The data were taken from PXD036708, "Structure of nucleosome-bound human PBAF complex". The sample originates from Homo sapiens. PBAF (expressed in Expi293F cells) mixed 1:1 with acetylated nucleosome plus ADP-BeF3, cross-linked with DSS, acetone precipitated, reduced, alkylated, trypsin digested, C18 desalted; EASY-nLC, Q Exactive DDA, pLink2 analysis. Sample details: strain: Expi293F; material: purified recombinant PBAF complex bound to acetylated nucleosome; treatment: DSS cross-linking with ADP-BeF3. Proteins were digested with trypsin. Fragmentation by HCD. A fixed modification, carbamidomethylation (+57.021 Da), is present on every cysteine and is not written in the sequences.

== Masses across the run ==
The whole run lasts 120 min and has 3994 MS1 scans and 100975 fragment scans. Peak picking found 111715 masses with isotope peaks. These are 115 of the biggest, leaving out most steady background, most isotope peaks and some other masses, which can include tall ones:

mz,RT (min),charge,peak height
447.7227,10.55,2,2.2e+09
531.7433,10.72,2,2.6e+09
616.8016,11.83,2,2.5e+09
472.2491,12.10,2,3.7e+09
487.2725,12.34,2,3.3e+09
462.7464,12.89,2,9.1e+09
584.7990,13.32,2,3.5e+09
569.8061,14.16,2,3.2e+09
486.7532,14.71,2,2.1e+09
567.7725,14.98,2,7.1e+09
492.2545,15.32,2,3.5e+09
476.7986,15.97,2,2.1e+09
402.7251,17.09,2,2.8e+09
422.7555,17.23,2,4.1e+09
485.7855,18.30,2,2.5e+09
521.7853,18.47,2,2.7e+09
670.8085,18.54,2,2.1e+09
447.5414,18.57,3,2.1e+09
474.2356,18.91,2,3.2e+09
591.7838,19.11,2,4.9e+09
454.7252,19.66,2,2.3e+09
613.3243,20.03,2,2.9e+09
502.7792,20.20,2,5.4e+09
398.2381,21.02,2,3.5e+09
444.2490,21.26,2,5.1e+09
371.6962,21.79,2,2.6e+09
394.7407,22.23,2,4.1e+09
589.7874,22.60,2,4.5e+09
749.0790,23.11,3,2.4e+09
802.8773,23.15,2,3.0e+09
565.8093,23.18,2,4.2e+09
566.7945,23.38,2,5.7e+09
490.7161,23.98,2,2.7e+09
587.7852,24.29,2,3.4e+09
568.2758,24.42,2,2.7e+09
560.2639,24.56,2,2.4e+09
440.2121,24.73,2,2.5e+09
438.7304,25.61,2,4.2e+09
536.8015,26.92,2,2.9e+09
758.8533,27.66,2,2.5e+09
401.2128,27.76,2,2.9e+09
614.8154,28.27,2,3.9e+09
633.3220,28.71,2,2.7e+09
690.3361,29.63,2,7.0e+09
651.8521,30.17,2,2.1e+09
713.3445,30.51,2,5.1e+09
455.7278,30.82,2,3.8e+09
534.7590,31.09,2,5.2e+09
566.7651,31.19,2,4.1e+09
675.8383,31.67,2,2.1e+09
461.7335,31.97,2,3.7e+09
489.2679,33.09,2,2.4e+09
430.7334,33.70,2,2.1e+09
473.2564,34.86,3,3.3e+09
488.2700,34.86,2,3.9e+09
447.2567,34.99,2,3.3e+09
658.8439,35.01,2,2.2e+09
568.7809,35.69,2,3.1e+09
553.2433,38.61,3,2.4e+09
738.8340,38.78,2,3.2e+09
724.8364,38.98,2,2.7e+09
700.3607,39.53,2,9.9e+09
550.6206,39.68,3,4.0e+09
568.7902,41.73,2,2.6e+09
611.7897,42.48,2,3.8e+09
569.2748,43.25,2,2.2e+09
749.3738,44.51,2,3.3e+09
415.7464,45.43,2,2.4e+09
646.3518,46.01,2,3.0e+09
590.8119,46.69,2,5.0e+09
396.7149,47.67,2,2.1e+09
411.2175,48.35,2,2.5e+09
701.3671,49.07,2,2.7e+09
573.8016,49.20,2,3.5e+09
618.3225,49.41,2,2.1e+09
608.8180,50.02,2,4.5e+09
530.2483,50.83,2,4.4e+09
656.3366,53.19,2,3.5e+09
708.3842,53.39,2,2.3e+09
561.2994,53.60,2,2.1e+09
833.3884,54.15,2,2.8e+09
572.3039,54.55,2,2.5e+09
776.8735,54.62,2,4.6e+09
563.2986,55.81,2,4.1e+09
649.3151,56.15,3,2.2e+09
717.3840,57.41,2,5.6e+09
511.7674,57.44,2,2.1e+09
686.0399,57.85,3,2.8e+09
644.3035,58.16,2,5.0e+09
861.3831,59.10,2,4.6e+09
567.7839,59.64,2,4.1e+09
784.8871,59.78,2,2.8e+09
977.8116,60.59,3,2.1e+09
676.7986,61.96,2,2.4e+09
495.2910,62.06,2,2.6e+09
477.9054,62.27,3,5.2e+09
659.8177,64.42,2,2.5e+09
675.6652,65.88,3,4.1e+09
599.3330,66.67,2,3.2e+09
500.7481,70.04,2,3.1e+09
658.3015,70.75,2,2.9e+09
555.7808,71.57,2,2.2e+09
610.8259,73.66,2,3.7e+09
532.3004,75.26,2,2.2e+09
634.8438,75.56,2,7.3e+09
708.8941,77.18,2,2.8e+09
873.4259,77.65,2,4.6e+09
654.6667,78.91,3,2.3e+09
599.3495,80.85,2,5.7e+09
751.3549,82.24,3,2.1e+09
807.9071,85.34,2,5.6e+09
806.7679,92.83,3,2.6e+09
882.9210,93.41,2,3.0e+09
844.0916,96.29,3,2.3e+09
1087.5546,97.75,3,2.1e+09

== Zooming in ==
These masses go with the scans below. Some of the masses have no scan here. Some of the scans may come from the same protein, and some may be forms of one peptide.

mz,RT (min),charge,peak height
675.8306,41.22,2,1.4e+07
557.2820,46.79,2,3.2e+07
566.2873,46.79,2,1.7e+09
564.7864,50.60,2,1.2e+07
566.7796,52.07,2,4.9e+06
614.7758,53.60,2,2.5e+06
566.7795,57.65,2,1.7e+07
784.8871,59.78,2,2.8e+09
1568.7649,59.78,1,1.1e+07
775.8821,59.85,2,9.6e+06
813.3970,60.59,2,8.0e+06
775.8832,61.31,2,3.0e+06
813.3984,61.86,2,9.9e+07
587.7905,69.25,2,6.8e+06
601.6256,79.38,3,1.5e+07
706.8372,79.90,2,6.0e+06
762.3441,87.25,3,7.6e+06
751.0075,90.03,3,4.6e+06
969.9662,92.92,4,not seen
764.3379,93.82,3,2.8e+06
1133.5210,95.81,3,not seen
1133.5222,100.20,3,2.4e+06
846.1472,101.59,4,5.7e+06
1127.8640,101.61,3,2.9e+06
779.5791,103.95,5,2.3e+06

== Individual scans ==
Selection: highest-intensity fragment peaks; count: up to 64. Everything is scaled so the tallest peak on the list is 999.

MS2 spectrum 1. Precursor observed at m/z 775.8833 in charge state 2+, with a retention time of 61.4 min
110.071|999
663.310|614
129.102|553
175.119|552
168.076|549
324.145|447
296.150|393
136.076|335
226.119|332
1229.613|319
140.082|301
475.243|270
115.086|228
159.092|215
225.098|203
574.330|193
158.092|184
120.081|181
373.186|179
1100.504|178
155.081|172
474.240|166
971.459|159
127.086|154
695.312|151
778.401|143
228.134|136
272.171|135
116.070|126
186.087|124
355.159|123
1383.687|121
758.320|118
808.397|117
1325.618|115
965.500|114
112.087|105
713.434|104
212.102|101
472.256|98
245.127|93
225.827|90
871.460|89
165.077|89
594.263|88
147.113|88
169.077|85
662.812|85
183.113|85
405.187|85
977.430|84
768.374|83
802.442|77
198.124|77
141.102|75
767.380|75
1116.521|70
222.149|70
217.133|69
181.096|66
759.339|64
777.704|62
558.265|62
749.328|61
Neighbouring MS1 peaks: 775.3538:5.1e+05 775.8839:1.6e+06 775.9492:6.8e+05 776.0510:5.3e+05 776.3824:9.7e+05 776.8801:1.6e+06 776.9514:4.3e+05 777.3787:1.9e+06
Candidates, best first: no confident match

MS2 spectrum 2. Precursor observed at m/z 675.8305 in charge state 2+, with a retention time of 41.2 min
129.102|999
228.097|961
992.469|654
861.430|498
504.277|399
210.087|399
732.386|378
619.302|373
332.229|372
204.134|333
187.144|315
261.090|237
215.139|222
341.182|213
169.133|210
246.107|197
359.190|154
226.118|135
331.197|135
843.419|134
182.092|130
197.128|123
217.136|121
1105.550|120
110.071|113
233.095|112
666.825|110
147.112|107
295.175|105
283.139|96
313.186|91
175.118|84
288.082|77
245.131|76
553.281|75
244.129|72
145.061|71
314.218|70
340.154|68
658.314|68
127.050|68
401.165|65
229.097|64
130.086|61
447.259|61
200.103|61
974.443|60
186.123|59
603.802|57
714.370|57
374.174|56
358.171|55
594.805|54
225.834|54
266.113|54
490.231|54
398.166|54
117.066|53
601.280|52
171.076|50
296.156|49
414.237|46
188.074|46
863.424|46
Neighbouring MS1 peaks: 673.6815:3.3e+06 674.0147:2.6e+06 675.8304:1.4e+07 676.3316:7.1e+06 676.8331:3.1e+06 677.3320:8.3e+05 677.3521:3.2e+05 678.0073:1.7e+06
Candidates, best first: {"GSTLMEIDGDKGK": "99%"}
Peak identities:
| m/z | ion |
|---|---|
| 147.11 | y1 |
| 204.13 | y2 |
| 332.23 | y3 |
| 447.26 | y4 |
| 504.28 | y5 |
| 619.30 | y6 |
| 732.39 | y7 |
| 861.43 | y8 |
| 992.47 | y9 |
| 1105.55 | y10 |
| 553.28 | y10^2 |
| 603.80 | y11^2 |
| 145.06 | b2 |
| 246.11 | b3 |
| 359.19 | b4 |
| 490.23 | b5 |
| 129.10 | y1-H2O |
| 130.09 | y1-NH3 |
| 186.12 | y2-H2O |
| 314.22 | y3-H2O |
| 714.37 | y7-H2O |
| 843.42 | y8-H2O |
| 127.05 | b2-H2O |
| 228.10 | b3-H2O |
| 341.18 | b4-H2O |
| 117.07 | a2 |
| 331.20 | a4 |
| 666.83 | p-H2O^2 |
| 187.14 | TL-CO internal |
| 197.13 | TL-H2O internal |
| 215.14 | TL internal |
| 217.14 | LM-CO internal |
| 233.10 | ME-CO internal |
| 244.13 | DK internal |
| 245.13 | LM internal |
| 261.09 | ME internal |
| 288.08 | DGD internal |
| 358.17 | GDKG internal |
| 374.17 | LME internal |
| 401.17 | IDGD internal |

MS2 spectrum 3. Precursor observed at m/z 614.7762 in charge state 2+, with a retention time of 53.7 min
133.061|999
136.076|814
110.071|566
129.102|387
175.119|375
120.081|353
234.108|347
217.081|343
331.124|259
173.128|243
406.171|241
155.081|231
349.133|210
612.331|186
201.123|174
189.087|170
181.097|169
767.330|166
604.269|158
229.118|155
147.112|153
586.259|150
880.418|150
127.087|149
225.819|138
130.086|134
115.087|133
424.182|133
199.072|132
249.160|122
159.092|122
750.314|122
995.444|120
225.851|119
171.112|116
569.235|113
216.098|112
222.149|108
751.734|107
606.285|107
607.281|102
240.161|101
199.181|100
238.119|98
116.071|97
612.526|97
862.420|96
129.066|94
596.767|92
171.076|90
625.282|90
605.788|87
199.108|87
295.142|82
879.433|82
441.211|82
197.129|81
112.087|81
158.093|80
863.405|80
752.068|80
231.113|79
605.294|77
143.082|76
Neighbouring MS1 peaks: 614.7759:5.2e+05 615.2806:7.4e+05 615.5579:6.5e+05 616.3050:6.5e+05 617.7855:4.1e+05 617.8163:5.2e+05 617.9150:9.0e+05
Candidates, best first: {"QGGPTYYIDTN": "99%"}
Peak identities:
| m/z | ion |
|---|---|
| 133.06 | y1 |
| 234.11 | y2 |
| 349.13 | y3 |
| 625.28 | y5 |
| 441.21 | b5 |
| 604.27 | b6 |
| 767.33 | b7 |
| 880.42 | b8 |
| 995.44 | b9 |
| 216.10 | y2-H2O |
| 217.08 | y2-NH3 |
| 331.12 | y3-H2O |
| 424.18 | b5-NH3 |
| 586.26 | b6-H2O |
| 750.31 | b7-NH3 |
| 158.09 | a2 |
| 127.09 | GP-CO internal |
| 155.08 | GP internal |
| 171.11 | PT-CO internal |
| 181.10 | PT-H2O internal |
| 199.11 | PT internal |
| 201.12 | ID-CO internal |
| 229.12 | ID internal |
| 136.08 | imm. Y |

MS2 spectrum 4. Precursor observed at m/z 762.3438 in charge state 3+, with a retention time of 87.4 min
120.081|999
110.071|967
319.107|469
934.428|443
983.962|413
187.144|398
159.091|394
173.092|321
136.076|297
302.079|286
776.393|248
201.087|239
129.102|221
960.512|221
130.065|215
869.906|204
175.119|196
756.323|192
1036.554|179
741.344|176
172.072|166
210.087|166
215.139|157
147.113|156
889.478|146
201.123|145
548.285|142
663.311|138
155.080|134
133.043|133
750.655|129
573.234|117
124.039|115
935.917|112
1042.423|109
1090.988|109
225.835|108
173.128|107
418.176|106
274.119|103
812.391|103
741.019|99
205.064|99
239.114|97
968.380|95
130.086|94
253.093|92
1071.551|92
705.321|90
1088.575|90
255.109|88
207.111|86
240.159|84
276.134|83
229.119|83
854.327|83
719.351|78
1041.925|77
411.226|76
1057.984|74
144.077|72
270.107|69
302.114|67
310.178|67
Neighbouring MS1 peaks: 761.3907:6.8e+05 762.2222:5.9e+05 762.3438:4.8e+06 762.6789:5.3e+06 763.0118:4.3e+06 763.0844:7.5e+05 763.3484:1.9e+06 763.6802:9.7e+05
Candidates, best first: {"NGM[+15.9949]VEDWDSFQAILDHTYK": "99%"}
Peak identities:
| m/z | ion |
|---|---|
| 147.11 | y1 |
| 310.18 | y2 |
| 411.23 | y3 |
| 548.29 | y4 |
| 663.31 | y5 |
| 776.39 | y6 |
| 889.48 | y7 |
| 960.51 | y8 |
| 1088.58 | y9 |
| 719.35 | y12^2 |
| 812.39 | y13^2 |
| 869.91 | y14^2 |
| 934.43 | y15^2 |
| 983.96 | y16^2 |
| 705.32 | y17^3 |
| 172.07 | b2 |
| 319.11 | b3 |
| 418.18 | b4 |
| 129.10 | y1-H2O |
| 130.09 | y1-NH3 |
| 1071.55 | y9-NH3 |
| 255.11 | b3-CH4SO |
| 302.08 | b3-NH3 |
| 144.08 | a2 |
| 201.12 | VE-CO internal |
| 205.06 | GM[+15.9949] internal |
| 229.12 | VE internal |
| 239.11 | HT internal |
| 253.09 | DH internal |
| 274.12 | DW-CO internal |
| 276.13 | FQ internal |
| 302.11 | DW internal |
| 110.07 | imm. H |
| 120.08 | imm. F |
| 136.08 | imm. Y |
| 159.09 | imm. W |

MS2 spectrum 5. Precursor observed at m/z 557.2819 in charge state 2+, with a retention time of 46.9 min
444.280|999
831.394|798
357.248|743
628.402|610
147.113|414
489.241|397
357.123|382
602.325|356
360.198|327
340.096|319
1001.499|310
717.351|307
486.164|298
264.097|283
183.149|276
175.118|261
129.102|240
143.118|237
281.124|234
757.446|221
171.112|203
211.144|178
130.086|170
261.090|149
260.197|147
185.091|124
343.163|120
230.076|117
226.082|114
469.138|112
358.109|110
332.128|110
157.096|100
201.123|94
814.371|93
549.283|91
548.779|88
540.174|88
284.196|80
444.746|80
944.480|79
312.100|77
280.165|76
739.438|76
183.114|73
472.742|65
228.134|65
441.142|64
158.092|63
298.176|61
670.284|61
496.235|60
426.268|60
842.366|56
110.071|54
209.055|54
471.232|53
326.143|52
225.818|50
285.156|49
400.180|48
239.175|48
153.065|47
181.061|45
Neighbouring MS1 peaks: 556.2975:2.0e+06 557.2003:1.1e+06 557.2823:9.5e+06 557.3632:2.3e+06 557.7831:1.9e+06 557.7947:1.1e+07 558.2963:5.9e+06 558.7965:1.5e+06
Candidates, best first: {"[-18.0106]-ENMEAISPLK": "75%", "another sequence or form": "25%"}
Peak identities:
| m/z | ion |
|---|---|
| 147.11 | y1 |
| 260.20 | y2 |
| 357.25 | y3 |
| 444.28 | y4 |
| 628.40 | y6 |
| 757.45 | y7 |
| 444.75 | y8^2 |
| 226.08 | b2 |
| 357.12 | b3 |
| 486.16 | b4 |
| 670.28 | b6 |
| 129.10 | y1-H2O |
| 130.09 | y1-NH3 |
| 426.27 | y4-H2O |
| 739.44 | y7-H2O |
| 209.06 | b2-NH3 |
| 340.10 | b3-NH3 |
| 469.14 | b4-NH3 |
| 540.17 | b5-NH3 |
| 157.10 | SP-CO internal |
| 183.11 | IS-H2O internal |
| 183.15 | PL-CO internal |
| 185.09 | SP internal |
| 201.12 | IS internal |
| 211.14 | PL internal |
| 261.09 | ME internal |
| 280.17 | ISP-H2O internal |
| 298.18 | ISP internal |
| 332.13 | MEA internal |

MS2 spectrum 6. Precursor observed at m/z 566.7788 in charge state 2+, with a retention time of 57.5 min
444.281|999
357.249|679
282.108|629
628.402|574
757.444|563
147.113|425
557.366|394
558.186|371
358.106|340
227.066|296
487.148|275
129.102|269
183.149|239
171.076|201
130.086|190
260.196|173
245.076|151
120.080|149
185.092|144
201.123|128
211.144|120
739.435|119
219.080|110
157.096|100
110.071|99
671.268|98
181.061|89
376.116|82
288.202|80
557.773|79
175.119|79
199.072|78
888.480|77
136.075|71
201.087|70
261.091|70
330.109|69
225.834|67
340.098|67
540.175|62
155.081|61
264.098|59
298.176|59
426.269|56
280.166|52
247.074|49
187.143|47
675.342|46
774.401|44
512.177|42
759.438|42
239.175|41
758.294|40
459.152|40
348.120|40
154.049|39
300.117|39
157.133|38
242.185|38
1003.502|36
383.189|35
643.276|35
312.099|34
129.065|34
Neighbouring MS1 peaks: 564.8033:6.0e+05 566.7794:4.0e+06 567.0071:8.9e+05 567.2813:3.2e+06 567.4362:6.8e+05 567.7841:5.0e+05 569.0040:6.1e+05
Candidates, best first: {"EN[+0.9840]MEAISPLK": "98%"}
Peak identities:
| m/z | ion |
|---|---|
| 147.11 | y1 |
| 260.20 | y2 |
| 357.25 | y3 |
| 444.28 | y4 |
| 557.37 | y5 |
| 628.40 | y6 |
| 757.44 | y7 |
| 888.48 | y8 |
| 1003.50 | y9 |
| 245.08 | b2 |
| 376.12 | b3 |
| 129.10 | y1-H2O |
| 130.09 | y1-NH3 |
| 242.19 | y2-H2O |
| 426.27 | y4-H2O |
| 739.44 | y7-H2O |
| 227.07 | b2-H2O |
| 358.11 | b3-H2O |
| 487.15 | b4-H2O |
| 558.19 | b5-H2O |
| 671.27 | b6-H2O |
| 758.29 | b7-H2O |
| 348.12 | a3 |
| 557.77 | p-H2O^2 |
| 157.10 | SP-CO internal |
| 183.15 | PL-CO internal |
| 185.09 | SP internal |
| 201.09 | EA internal |
| 201.12 | IS internal |
| 211.14 | PL internal |
| 219.08 | N[+0.9840]M-CO internal |
| 247.07 | N[+0.9840]M internal |
| 261.09 | ME internal |
| 280.17 | ISP-H2O internal |
| 298.18 | ISP internal |

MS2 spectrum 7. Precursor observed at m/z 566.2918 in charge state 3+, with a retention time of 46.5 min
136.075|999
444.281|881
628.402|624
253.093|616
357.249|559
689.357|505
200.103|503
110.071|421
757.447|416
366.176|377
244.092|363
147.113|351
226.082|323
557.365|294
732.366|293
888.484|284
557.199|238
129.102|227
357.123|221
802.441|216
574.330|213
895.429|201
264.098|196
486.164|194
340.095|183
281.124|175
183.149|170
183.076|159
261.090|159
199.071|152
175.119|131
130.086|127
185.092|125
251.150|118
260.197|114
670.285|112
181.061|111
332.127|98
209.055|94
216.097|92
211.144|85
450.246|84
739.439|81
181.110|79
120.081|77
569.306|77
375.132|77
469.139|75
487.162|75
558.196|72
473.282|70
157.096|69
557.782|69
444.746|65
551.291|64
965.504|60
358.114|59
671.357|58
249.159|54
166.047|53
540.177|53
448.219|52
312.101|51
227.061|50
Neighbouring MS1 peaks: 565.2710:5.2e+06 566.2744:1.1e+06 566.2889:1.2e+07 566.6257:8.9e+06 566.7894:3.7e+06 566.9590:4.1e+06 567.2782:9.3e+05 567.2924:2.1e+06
Candidates, best first: {"KQGGPTYYIDTNALR": "99%"}
Peak identities:
| m/z | ion |
|---|---|
| 175.12 | y1 |
| 473.28 | y4 |
| 574.33 | y5 |
| 689.36 | y6 |
| 802.44 | y7 |
| 965.50 | y8 |
| 569.31 | b6 |
| 732.37 | b7 |
| 895.43 | b8 |
| 448.22 | b8^2 |
| 120.08 | b2-H2O^2 |
| 450.25 | b5-H2O |
| 551.29 | b6-H2O |
| 136.08 | imm. Y |

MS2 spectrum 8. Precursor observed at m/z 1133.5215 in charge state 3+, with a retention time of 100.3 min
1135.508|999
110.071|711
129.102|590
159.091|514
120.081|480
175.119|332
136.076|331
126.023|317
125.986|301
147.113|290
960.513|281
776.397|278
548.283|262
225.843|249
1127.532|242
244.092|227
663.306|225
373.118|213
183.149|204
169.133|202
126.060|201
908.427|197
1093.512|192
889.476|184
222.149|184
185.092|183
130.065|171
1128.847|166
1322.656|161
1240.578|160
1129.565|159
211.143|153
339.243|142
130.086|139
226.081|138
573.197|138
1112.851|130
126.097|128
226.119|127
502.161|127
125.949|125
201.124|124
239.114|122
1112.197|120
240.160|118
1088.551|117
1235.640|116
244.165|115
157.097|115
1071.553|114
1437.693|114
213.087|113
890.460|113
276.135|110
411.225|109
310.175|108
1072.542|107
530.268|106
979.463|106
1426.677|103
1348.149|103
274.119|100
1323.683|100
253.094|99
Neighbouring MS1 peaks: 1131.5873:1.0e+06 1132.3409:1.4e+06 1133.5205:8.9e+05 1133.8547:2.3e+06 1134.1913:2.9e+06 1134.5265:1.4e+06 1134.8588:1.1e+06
Relative to scan 4, this peptide measures about 1113.53 Da heavier. The peaks in common include that scan's y1, y2, y3, y4, y5, y6, y7 and y8.
Candidates, best first: {"ENM[+15.9949]EAISPLKN[+0.9840]GMVEDWDSFQAILDHTYK": "85%", "another sequence or form": "15%"}
Peak identities:
| m/z | ion |
|---|---|
| 147.11 | y1 |
| 310.18 | y2 |
| 411.23 | y3 |
| 548.28 | y4 |
| 663.31 | y5 |
| 776.40 | y6 |
| 889.48 | y7 |
| 960.51 | y8 |
| 1235.64 | y10 |
| 1322.66 | y11 |
| 1437.69 | y12 |
| 1135.51 | y19^2 |
| 1348.15 | y23^2 |
| 244.09 | b2 |
| 1129.57 | b10 |
| 129.10 | y1-H2O |
| 130.09 | y1-NH3 |
| 530.27 | y4-H2O |
| 1071.55 | y9-NH3 |
| 226.08 | b2-H2O |
| 373.12 | b3-H2O |
| 502.16 | b4-H2O |
| 573.20 | b5-H2O |
| 1127.53 | p-H2O^3 |
| 157.10 | SP-CO internal |
| 183.15 | PL-CO internal |
| 185.09 | SP internal |
| 201.12 | IS internal |
| 211.14 | PL internal |
| 239.11 | HT internal |
| 253.09 | DH internal |
| 276.14 | FQ internal |
| 110.07 | imm. H |
| 120.08 | imm. F |
| 136.08 | imm. Y |
| 159.09 | imm. W |

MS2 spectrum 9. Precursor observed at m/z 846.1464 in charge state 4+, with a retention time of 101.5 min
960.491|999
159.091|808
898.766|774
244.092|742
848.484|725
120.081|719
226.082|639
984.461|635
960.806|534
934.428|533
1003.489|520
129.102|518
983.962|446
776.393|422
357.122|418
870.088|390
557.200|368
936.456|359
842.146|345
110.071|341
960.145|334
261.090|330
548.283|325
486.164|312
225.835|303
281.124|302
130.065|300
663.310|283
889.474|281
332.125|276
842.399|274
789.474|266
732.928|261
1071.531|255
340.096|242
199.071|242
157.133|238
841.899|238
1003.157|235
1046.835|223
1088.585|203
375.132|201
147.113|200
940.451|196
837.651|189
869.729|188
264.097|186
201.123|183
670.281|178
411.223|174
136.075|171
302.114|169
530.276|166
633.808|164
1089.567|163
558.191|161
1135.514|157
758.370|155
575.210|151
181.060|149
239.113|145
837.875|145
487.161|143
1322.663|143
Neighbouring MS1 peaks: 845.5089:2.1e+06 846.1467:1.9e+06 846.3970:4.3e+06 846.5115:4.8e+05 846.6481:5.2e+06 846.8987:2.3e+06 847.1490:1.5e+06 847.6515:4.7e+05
Compared with scan 8, this peptide measures about 16.99 Da lighter. The peaks in common include that scan's b2, y1, y3, y4, y5, y6, y7 and y11.
Candidates, best first: {"ENMEAISPLKNGMVEDWDSFQAILDHTYK": "99%"}
Peak identities:
| m/z | ion |
|---|---|
| 147.11 | y1 |
| 411.22 | y3 |
| 548.28 | y4 |
| 663.31 | y5 |
| 776.39 | y6 |
| 889.47 | y7 |
| 1088.59 | y9 |
| 1322.66 | y11 |
| 934.43 | y15^2 |
| 983.96 | y16^2 |
| 898.77 | y23^3 |
| 936.46 | y24^3 |
| 960.15 | y25^3 |
| 1003.16 | y26^3 |
| 1046.84 | y27^3 |
| 244.09 | b2 |
| 375.13 | b3 |
| 575.21 | b5 |
| 129.10 | y1-H2O |
| 530.28 | y4-H2O |
| 226.08 | b2-H2O |
| 357.12 | b3-H2O |
| 486.16 | b4-H2O |
| 557.20 | b5-H2O |
| 558.19 | b5-NH3 |
| 670.28 | b6-H2O |
| 633.81 | b12-H2O^2 |
| 841.90 | p-NH3^4 |
| 201.12 | IS internal |
| 239.11 | HT internal |
| 261.09 | ME internal |
| 302.11 | DW internal |
| 332.13 | MEA internal |
| 110.07 | imm. H |
| 120.08 | imm. F |
| 136.08 | imm. Y |
| 159.09 | imm. W |
| 842.15 | p-NH3^4 iso1 |
| 842.40 | p-NH3^4 iso2 |
| 984.46 | y16^2 iso1 |
| 1003.49 | y26^3 iso1 |

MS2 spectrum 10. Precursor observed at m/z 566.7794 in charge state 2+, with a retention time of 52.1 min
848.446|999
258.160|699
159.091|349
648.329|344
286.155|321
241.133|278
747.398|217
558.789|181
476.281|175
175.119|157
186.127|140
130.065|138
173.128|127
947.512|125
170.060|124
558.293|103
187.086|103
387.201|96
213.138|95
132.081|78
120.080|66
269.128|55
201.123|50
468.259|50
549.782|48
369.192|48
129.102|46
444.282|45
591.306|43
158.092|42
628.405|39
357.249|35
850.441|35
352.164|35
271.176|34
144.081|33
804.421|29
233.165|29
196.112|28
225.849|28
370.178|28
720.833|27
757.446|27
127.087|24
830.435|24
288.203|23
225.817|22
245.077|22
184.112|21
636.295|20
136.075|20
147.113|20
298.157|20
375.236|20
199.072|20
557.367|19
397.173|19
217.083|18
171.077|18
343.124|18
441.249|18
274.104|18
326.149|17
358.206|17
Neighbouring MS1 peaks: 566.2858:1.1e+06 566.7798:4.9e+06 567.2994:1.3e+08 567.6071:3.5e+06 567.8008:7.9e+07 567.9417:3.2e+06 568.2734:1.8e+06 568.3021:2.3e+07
Same precursor as scan 6, but 5 min earlier. The peaks in common include scan 6's b2, y1, y3, y4, y5, y6 and y7.
Candidates, best first: {"EN[+0.9840]MEAISPLK": "90%"}
Peak identities:
| m/z | ion |
|---|---|
| 147.11 | y1 |
| 357.25 | y3 |
| 444.28 | y4 |
| 557.37 | y5 |
| 628.41 | y6 |
| 757.45 | y7 |
| 245.08 | b2 |
| 129.10 | y1-H2O |
| 217.08 | a2 |

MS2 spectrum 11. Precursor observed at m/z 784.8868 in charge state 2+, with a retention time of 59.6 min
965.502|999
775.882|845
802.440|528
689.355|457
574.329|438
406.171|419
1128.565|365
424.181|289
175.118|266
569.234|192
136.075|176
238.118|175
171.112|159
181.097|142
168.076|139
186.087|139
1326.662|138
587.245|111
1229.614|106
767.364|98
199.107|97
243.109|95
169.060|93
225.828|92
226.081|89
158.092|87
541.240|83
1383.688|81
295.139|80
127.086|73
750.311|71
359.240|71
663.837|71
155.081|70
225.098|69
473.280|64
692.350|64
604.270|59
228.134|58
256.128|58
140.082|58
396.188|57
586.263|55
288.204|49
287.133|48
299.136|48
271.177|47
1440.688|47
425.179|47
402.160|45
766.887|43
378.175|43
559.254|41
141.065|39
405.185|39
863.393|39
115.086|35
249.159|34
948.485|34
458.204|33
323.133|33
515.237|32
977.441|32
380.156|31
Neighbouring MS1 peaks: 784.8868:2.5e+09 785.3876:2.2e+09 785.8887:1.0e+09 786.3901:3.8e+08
Against scan 7, this peptide measures about 128.09 Da lighter. The peaks in common include scan 7's y1, y4, y5, y6, y7 and y8. Shifted by that mass: scan 7's b7 to 604.27 (b6 here).
Candidates, best first: {"QGGPTYYIDTNALR": "99%"}
Peak identities:
| m/z | ion |
|---|---|
| 175.12 | y1 |
| 288.20 | y2 |
| 359.24 | y3 |
| 473.28 | y4 |
| 574.33 | y5 |
| 689.36 | y6 |
| 802.44 | y7 |
| 965.50 | y8 |
| 1128.57 | y9 |
| 1229.61 | y10 |
| 1326.66 | y11 |
| 663.84 | y11^2 |
| 1383.69 | y12 |
| 692.35 | y12^2 |
| 186.09 | b2 |
| 243.11 | b3 |
| 604.27 | b6 |
| 271.18 | y2-NH3 |
| 168.08 | b2-H2O |
| 169.06 | b2-NH3 |
| 225.10 | b3-H2O |
| 226.08 | b3-NH3 |
| 323.13 | b4-NH3 |
| 424.18 | b5-NH3 |
| 586.26 | b6-H2O |
| 587.25 | b6-NH3 |
| 750.31 | b7-NH3 |
| 863.39 | b8-NH3 |
| 977.44 | b9-H2O |
| 158.09 | a2 |
| 775.88 | p-H2O^2 |
| 127.09 | GP-CO internal |
| 155.08 | GP internal |
| 171.11 | PT-CO internal |
| 181.10 | PT-H2O internal |
| 199.11 | PT internal |
| 238.12 | GPT-H2O internal |
| 256.13 | GPT internal |
| 287.13 | TNA internal |
| 402.16 | DTNA internal |
| 136.08 | imm. Y |

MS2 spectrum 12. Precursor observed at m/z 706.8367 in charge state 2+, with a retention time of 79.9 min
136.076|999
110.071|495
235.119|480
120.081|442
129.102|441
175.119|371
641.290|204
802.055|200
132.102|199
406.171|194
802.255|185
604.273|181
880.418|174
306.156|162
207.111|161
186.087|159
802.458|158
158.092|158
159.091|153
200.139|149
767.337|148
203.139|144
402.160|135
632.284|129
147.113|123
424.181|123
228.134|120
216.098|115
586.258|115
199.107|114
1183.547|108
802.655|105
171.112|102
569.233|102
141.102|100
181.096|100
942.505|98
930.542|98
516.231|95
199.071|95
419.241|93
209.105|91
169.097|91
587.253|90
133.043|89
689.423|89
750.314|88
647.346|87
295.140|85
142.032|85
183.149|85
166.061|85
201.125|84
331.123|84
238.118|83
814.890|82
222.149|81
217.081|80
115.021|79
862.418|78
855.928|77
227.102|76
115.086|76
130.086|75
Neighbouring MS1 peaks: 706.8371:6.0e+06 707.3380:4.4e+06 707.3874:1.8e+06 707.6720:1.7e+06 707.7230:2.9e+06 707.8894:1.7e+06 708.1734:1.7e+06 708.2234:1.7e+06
Compared with scan 11, this peptide measures about 156.10 Da lighter. Shared peaks include scan 11's b2 and b6. Moved by the same mass: that scan's y2 to 132.10 (y1 here), y3 to 203.14 (y2 here).
Candidates, best first: {"QGGPTYYIDTNAL": "99%"}
Peak identities:
| m/z | ion |
|---|---|
| 132.10 | y1 |
| 203.14 | y2 |
| 186.09 | b2 |
| 604.27 | b6 |
| 767.34 | b7 |
| 880.42 | b8 |
| 516.23 | y5-NH3 |
| 424.18 | b5-NH3 |
| 586.26 | b6-H2O |
| 750.31 | b7-NH3 |
| 158.09 | a2 |
| 331.12 | DTN internal |
| 402.16 | DTNA internal |
| 136.08 | imm. Y |

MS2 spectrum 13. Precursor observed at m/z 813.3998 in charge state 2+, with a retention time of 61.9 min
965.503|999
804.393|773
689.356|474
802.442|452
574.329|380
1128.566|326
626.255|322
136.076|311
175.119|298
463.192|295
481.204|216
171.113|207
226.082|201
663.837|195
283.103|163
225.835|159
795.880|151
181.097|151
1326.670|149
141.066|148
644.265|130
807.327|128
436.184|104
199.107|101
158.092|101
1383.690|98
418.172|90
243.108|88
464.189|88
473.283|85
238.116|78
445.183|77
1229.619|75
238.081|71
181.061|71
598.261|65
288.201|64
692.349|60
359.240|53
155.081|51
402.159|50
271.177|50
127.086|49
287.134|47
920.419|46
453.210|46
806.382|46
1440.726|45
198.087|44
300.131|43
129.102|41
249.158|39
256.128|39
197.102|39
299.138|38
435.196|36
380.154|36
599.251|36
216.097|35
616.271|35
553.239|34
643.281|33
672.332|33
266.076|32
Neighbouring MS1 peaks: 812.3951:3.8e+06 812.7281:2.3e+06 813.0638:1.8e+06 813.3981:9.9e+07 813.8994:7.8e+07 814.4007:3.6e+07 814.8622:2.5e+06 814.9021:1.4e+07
Candidates, best first: no confident match

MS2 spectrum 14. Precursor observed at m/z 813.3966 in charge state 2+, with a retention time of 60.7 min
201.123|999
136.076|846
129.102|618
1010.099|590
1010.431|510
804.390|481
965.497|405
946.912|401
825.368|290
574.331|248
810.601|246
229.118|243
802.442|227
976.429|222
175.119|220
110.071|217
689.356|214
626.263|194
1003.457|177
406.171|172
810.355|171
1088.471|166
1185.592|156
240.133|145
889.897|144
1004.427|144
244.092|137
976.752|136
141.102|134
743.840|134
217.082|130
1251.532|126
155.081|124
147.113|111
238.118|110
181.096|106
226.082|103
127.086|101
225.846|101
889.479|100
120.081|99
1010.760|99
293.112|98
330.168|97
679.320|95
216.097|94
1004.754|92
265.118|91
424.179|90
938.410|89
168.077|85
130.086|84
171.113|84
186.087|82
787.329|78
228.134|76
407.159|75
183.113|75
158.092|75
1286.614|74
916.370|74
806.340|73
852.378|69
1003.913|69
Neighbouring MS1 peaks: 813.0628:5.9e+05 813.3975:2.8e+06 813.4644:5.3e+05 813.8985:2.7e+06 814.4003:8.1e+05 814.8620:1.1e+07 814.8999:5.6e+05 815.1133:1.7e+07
Candidates, best first: no confident match

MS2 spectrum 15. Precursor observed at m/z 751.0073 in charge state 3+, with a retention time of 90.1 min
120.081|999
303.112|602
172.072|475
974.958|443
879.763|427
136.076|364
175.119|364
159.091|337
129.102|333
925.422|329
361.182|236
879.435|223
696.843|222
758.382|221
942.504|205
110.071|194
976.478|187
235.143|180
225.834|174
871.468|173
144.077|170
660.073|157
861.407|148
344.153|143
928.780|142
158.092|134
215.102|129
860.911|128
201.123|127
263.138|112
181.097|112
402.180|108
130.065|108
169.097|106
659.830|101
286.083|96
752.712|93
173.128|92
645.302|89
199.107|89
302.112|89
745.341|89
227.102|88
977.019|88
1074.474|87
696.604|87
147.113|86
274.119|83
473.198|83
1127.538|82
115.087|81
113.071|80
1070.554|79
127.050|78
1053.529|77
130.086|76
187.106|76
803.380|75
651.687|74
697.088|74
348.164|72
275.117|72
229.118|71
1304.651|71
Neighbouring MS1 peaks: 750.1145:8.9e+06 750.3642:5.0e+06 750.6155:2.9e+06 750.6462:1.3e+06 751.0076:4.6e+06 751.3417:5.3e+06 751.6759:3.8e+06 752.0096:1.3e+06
Candidates, best first: {"NGMVEDWDSFQAILD[-18.0106]HTYK": "45%", "NGMVEDWDSFQAILDHT[-18.0106]YK": "40%", "another sequence or form": "15%"}
Peak identities for the first candidate:
| m/z | ion |
|---|---|
| 147.11 | y1 |
| 645.30 | y5 |
| 758.38 | y6 |
| 871.47 | y7 |
| 942.50 | y8 |
| 1070.55 | y9 |
| 1304.65 | y11 |
| 803.38 | y13^2 |
| 925.42 | y15^2 |
| 974.96 | y16^2 |
| 172.07 | b2 |
| 303.11 | b3 |
| 402.18 | b4 |
| 129.10 | y1-H2O |
| 130.09 | y1-NH3 |
| 1053.53 | y9-NH3 |
| 286.08 | b3-NH3 |
| 144.08 | a2 |
| 275.12 | a3 |
| 201.12 | VE-CO internal |
| 229.12 | VE internal |
| 274.12 | DW-CO internal |
| 302.11 | DW internal |
| 348.16 | LD[-18.0106]H internal |
| 110.07 | imm. H |
| 120.08 | imm. F |
| 136.08 | imm. Y |
| 159.09 | imm. W |

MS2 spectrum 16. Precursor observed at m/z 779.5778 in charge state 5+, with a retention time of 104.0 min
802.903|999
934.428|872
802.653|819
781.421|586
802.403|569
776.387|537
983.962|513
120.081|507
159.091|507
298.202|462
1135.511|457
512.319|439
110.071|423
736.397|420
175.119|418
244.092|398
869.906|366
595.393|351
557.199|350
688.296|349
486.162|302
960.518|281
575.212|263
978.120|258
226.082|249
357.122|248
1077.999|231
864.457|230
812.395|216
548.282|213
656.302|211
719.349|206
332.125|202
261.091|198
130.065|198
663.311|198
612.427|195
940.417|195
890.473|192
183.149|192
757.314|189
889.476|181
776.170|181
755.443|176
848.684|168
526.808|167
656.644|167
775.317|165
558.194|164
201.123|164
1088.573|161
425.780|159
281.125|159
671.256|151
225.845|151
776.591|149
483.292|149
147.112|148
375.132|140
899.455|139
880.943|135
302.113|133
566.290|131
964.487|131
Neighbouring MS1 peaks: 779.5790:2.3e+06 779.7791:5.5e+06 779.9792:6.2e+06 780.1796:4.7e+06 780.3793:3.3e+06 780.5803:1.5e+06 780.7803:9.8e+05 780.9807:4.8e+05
Candidates, best first: {"ENMEAISPLKNGMVEDWDSFQAILDHTYKM[+15.9949]HVK selected as M+1": "30%", "ENMEAISPLKN[+0.9840]GMVEDWDSFQAILDHTYKM[+15.9949]HVK": "15%", "ENMEAISPLKNGM[+15.9949]VEDWDSFQAILDHTYKMHVK selected as M+1": "10%", "another sequence or form": "45%"}
Peak identities for the first candidate:
| m/z | ion |
|---|---|
| 147.11 | y1 |
| 244.09 | b2 |
| 375.13 | b3 |
| 575.21 | b5 |
| 688.30 | b6 |
| 226.08 | b2-H2O |
| 357.12 | b3-H2O |
| 486.16 | b4-H2O |
| 557.20 | b5-H2O |
| 757.31 | b7-H2O |
| 548.28 | b10-H2O^2 |
| 332.13 | MEA internal |
| 110.07 | imm. H |
| 120.08 | imm. F |
| 159.09 | imm. W |

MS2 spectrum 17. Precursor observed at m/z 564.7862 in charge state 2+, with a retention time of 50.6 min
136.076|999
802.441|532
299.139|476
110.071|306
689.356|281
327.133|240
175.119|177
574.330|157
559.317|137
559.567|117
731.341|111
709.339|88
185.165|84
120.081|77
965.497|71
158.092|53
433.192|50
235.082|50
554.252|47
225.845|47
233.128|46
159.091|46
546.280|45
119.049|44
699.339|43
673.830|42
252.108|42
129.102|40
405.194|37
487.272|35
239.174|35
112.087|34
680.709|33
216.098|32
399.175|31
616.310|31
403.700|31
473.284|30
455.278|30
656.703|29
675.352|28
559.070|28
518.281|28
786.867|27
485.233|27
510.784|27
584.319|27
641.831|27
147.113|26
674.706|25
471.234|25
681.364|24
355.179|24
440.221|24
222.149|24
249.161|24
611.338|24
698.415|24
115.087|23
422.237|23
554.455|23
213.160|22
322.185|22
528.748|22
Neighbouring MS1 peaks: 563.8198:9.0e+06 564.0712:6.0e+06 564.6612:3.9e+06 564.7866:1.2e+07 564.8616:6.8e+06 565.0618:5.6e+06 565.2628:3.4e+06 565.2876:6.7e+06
Relative to scan 11, the neutral mass is about 440.20 Da lighter. Shared peaks include scan 11's y1, y4, y5, y6, y7 and y8.
Candidates, best first: {"YYIDTNALR": "99%"}
Peak identities:
| m/z | ion |
|---|---|
| 175.12 | y1 |
| 473.28 | y4 |
| 574.33 | y5 |
| 689.36 | y6 |
| 802.44 | y7 |
| 965.50 | y8 |
| 327.13 | b2 |
| 440.22 | b3 |
| 158.09 | y1-NH3 |
| 299.14 | a2 |
| 216.10 | TN internal |
| 112.09 | imm. R-NH3 |
| 136.08 | imm. Y |

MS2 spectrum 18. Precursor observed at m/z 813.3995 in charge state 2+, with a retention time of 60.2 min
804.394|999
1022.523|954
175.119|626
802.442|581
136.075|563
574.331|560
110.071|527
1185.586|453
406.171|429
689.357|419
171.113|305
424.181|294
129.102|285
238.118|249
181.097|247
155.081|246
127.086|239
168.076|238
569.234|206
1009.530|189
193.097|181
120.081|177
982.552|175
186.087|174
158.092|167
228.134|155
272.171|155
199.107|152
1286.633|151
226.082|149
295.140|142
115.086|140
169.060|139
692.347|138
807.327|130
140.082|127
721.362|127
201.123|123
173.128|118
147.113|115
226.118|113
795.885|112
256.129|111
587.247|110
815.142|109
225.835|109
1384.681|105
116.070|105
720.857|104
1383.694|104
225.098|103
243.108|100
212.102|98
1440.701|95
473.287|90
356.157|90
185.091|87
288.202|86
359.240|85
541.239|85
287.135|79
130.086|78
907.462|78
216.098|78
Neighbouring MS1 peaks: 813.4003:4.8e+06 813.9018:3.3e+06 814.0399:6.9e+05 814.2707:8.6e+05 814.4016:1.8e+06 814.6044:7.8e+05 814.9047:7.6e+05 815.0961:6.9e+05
Candidates, best first: none found

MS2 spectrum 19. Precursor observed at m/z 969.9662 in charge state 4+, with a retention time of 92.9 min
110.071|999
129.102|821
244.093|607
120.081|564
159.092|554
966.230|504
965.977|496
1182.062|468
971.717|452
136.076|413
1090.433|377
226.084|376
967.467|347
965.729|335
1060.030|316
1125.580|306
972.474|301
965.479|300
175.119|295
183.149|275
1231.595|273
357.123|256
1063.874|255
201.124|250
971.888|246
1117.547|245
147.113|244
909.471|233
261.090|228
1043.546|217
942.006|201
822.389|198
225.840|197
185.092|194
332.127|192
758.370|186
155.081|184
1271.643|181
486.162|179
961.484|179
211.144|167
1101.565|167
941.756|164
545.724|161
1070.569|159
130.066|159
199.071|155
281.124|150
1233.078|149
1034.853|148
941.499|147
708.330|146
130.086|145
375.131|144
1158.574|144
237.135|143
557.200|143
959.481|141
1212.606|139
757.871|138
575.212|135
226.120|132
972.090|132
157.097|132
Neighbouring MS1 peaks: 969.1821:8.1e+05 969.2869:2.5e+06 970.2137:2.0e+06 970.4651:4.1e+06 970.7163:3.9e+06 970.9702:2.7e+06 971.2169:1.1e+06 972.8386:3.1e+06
Against scan 9, this peptide measures about 495.28 Da heavier. The peaks in common include that scan's b2, b3, b5 and y1. Shifted by that mass, divided by the ion's charge: scan 9's y4 to 1043.55 (y8 here), y5 to 1158.57 (y9 here), y15^2 to 1182.06 (y19^2 here), y16^2 to 1231.60 (y20^2 here), y23^3 to 1063.87 (y27^3 here).
Candidates, best first: {"ENMEAISPLKNGMVEDWDSFQAILDHTYKMHVK": "90%"}
Peak identities:
| m/z | ion |
|---|---|
| 147.11 | y1 |
| 1043.55 | y8 |
| 1158.57 | y9 |
| 1271.64 | y10 |
| 909.47 | y15^2 |
| 1060.03 | y17^2 |
| 1117.55 | y18^2 |
| 1182.06 | y19^2 |
| 1231.60 | y20^2 |
| 1034.85 | y26^3 |
| 1063.87 | y27^3 |
| 1101.57 | y28^3 |
| 244.09 | b2 |
| 375.13 | b3 |
| 575.21 | b5 |
| 708.33 | b13^2 |
| 757.87 | b14^2 |
| 822.39 | b15^2 |
| 129.10 | y1-H2O |
| 130.09 | y1-NH3 |
| 226.08 | b2-H2O |
| 357.12 | b3-H2O |
| 486.16 | b4-H2O |
| 557.20 | b5-H2O |
| 967.47 | b9-H2O |
| 965.48 | p-H2O^4 |
| 157.10 | SP-CO internal |
| 183.15 | PL-CO internal |
| 185.09 | SP internal |
| 201.12 | IS internal |
| 211.14 | PL internal |
| 237.14 | HV internal |
| 261.09 | ME internal |
| 332.13 | MEA internal |
| 110.07 | imm. H |
| 120.08 | imm. F |
| 136.08 | imm. Y |
| 159.09 | imm. W |
| 758.37 | b14^2 iso1 |
| 965.73 | p-H2O^4 iso1 |
| 965.98 | p-H2O^4 iso2 |
| 966.23 | p-H2O^4 iso3 |

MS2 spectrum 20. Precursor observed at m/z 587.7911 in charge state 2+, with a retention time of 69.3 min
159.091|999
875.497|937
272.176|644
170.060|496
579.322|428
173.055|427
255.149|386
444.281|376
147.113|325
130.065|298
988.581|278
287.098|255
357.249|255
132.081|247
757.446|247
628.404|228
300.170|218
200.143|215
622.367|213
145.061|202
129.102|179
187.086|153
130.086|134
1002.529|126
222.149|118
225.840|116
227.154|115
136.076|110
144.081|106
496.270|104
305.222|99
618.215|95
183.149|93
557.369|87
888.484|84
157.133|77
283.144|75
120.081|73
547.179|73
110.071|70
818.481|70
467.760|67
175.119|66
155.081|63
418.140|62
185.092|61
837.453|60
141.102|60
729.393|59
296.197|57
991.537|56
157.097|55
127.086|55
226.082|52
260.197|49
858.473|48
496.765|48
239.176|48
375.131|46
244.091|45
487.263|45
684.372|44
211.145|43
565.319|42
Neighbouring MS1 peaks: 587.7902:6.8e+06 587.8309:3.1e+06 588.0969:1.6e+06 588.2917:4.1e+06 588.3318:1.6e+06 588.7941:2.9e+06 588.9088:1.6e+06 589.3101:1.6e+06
Compared with scan 10, the neutral mass is about 42.02 Da heavier. Recurring here: that scan's y1, y3, y4, y5, y6 and y7. Moved by the same mass: that scan's b2 to 287.10.
Candidates, best first: {"[+43.0058]-ENMEAISPLK": "90%"}
Peak identities:
| m/z | ion |
|---|---|
| 147.11 | y1 |
| 260.20 | y2 |
| 357.25 | y3 |
| 444.28 | y4 |
| 557.37 | y5 |
| 628.40 | y6 |
| 757.45 | y7 |
| 888.48 | y8 |
| 1002.53 | y9 |
| 173.06 | b1 |
| 287.10 | b2 |
| 418.14 | b3 |
| 547.18 | b4 |
| 618.22 | b5 |
| 129.10 | y1-H2O |
| 130.09 | y1-NH3 |
| 145.06 | a1 |
| 375.13 | NME internal |

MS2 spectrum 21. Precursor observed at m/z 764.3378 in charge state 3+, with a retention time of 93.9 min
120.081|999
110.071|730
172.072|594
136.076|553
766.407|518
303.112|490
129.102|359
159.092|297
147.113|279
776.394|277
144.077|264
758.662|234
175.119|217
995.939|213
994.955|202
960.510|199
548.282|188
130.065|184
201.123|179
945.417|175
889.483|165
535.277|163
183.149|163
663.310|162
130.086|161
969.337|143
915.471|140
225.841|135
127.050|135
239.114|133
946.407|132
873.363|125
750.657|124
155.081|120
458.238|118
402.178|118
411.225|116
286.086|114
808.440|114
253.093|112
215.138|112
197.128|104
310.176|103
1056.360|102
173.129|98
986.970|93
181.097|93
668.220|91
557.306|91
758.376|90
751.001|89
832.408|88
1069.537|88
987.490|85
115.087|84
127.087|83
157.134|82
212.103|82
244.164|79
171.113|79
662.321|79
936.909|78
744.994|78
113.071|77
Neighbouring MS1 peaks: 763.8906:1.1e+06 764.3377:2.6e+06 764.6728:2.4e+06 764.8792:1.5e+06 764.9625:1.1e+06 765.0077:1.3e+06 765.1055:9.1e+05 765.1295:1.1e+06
Against scan 4, this peptide measures about 5.98 Da heavier. The peaks in common include that scan's y1, y2, y3, y4, y5, y6, y7 and y8.
Candidates, best first: {"NGMVEDWDSFQAILDHTYK, carrying a sodium ion in place of a proton (+21.982 Da) at an undetermined site": "90%"}
Peak identities:
| m/z | ion |
|---|---|
| 147.11 | y1 |
| 310.18 | y2 |
| 411.23 | y3 |
| 548.28 | y4 |
| 663.31 | y5 |
| 776.39 | y6 |
| 889.48 | y7 |
| 960.51 | y8 |
| 945.42 | y15^2 |
| 994.96 | y16^2 |
| 172.07 | b2 |
| 303.11 | b3 |
| 402.18 | b4 |
| 969.34 | b8 |
| 1056.36 | b9 |
| 129.10 | y1-H2O |
| 130.09 | y1-NH3 |
| 758.38 | y6-H2O |
| 936.91 | y15-NH3^2 |
| 286.09 | b3-NH3 |
| 144.08 | a2 |
| 758.66 | p-NH3^3 |
| 239.11 | HT internal |
| 253.09 | DH internal |
| 110.07 | imm. H |
| 120.08 | imm. F |
| 136.08 | imm. Y |
| 159.09 | imm. W |

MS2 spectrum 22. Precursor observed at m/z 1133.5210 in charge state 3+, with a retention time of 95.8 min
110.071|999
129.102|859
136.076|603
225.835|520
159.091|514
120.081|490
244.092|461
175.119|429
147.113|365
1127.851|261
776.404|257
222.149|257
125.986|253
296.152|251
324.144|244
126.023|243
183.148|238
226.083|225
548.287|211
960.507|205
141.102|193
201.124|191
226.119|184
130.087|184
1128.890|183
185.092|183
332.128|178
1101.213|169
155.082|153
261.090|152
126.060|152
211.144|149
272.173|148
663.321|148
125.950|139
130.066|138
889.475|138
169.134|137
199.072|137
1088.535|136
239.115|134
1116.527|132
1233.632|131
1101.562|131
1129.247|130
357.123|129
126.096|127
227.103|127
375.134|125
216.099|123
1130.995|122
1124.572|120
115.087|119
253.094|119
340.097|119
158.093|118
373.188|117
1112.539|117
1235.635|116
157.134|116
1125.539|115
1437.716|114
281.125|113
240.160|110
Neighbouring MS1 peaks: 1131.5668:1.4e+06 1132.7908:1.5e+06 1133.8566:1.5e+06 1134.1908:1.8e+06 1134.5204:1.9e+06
The same precursor as scan 8, but 5 min earlier. A modification may sit on another residue here, which would move the fragments between the two sites. Recurring here: scan 8's y1, y4, y5, y6, y7, y8, y10 and y12.
Candidates, best first: {"ENMEAISPLKN[+0.9840]GM[+15.9949]VEDWDSFQAILDHTYK": "85%", "another sequence or form": "15%"}
Peak identities:
| m/z | ion |
|---|---|
| 147.11 | y1 |
| 548.29 | y4 |
| 663.32 | y5 |
| 776.40 | y6 |
| 889.48 | y7 |
| 960.51 | y8 |
| 1235.64 | y10 |
| 1437.72 | y12 |
| 244.09 | b2 |
| 375.13 | b3 |
| 129.10 | y1-H2O |
| 130.09 | y1-NH3 |
| 226.08 | b2-H2O |
| 357.12 | b3-H2O |
| 216.10 | a2 |
| 1127.85 | p-NH3^3 |
| 183.15 | PL-CO internal |
| 185.09 | SP internal |
| 201.12 | IS internal |
| 211.14 | PL internal |
| 239.12 | HT internal |
| 253.09 | DH internal |
| 261.09 | ME internal |
| 332.13 | MEA internal |
| 110.07 | imm. H |
| 120.08 | imm. F |
| 136.08 | imm. Y |
| 159.09 | imm. W |

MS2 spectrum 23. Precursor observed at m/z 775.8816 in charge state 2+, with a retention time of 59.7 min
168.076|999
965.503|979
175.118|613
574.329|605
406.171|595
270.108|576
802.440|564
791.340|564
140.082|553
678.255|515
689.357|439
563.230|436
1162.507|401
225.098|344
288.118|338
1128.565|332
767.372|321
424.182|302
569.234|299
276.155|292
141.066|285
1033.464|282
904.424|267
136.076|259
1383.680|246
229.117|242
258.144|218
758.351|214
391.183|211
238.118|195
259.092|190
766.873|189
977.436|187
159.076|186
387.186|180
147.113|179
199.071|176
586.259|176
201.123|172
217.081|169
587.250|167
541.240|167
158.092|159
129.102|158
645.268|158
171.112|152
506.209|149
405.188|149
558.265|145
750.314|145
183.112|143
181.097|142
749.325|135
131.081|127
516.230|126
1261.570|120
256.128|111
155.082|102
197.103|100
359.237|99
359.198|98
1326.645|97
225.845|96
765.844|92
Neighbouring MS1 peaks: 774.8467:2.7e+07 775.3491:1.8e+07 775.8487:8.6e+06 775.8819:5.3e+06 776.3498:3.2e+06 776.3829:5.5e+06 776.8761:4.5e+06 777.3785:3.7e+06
Candidates, best first: unidentified

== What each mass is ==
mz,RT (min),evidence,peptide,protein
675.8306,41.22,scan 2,GSTLMEIDGDKGK,ACTL6A
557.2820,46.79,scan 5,[-18.0106]-ENMEAISPLK (uncertain),"ACTL6A, if the peptide is right"
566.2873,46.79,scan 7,KQGGPTYYIDTNALR,ACTL6A
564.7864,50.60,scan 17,YYIDTNALR,ACTL6A
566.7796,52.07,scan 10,EN[+0.9840]MEAISPLK,ACTL6A
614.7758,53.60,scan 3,QGGPTYYIDTN,ACTL6A
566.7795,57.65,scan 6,EN[+0.9840]MEAISPLK,ACTL6A
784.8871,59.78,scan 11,QGGPTYYIDTNALR,ACTL6A
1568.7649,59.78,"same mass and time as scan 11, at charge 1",QGGPTYYIDTNALR,ACTL6A
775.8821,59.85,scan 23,not assigned,-
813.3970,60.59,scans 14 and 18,not assigned,-
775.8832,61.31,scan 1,not assigned,-
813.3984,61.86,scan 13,not assigned,-
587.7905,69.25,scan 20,[+43.0058]-ENMEAISPLK,ACTL6A
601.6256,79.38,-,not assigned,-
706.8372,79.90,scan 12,QGGPTYYIDTNAL,ACTL6A
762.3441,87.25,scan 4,NGM[+15.9949]VEDWDSFQAILDHTYK,ACTL6A
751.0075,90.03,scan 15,NGMVEDWDSFQAILD[-18.0106]HTYK (site uncertain),ACTL6A
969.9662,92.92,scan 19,ENMEAISPLKNGMVEDWDSFQAILDHTYKMHVK,ACTL6A
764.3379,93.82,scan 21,"NGMVEDWDSFQAILDHTYK plus a sodium ion in place of a proton (+21.982 Da), site not determined",ACTL6A
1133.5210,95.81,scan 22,ENMEAISPLKN[+0.9840]GM[+15.9949]VEDWDSFQAILDHTYK,ACTL6A
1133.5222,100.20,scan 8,ENM[+15.9949]EAISPLKN[+0.9840]GMVEDWDSFQAILDHTYK,ACTL6A
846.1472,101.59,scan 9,ENMEAISPLKNGMVEDWDSFQAILDHTYK,ACTL6A
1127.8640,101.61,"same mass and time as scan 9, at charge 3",ENMEAISPLKNGMVEDWDSFQAILDHTYK,ACTL6A
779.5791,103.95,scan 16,ENMEAISPLKNGMVEDWDSFQAILDHTYKM[+15.9949]HVK selected as M+1 (only a guess),"ACTL6A, if the peptide is right"

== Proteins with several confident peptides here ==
- Scans 2, 3, 4, 6, 7, 8, 9, 10, 11, 12, 15, 17, 19, 20, 21 and 22: 10 peptides of Actin-like protein 6A (ACTL6A, O96019). These scans cover residues 50-76 and 80-112 of its 429 residues. Scans 5 and 16 may belong here too.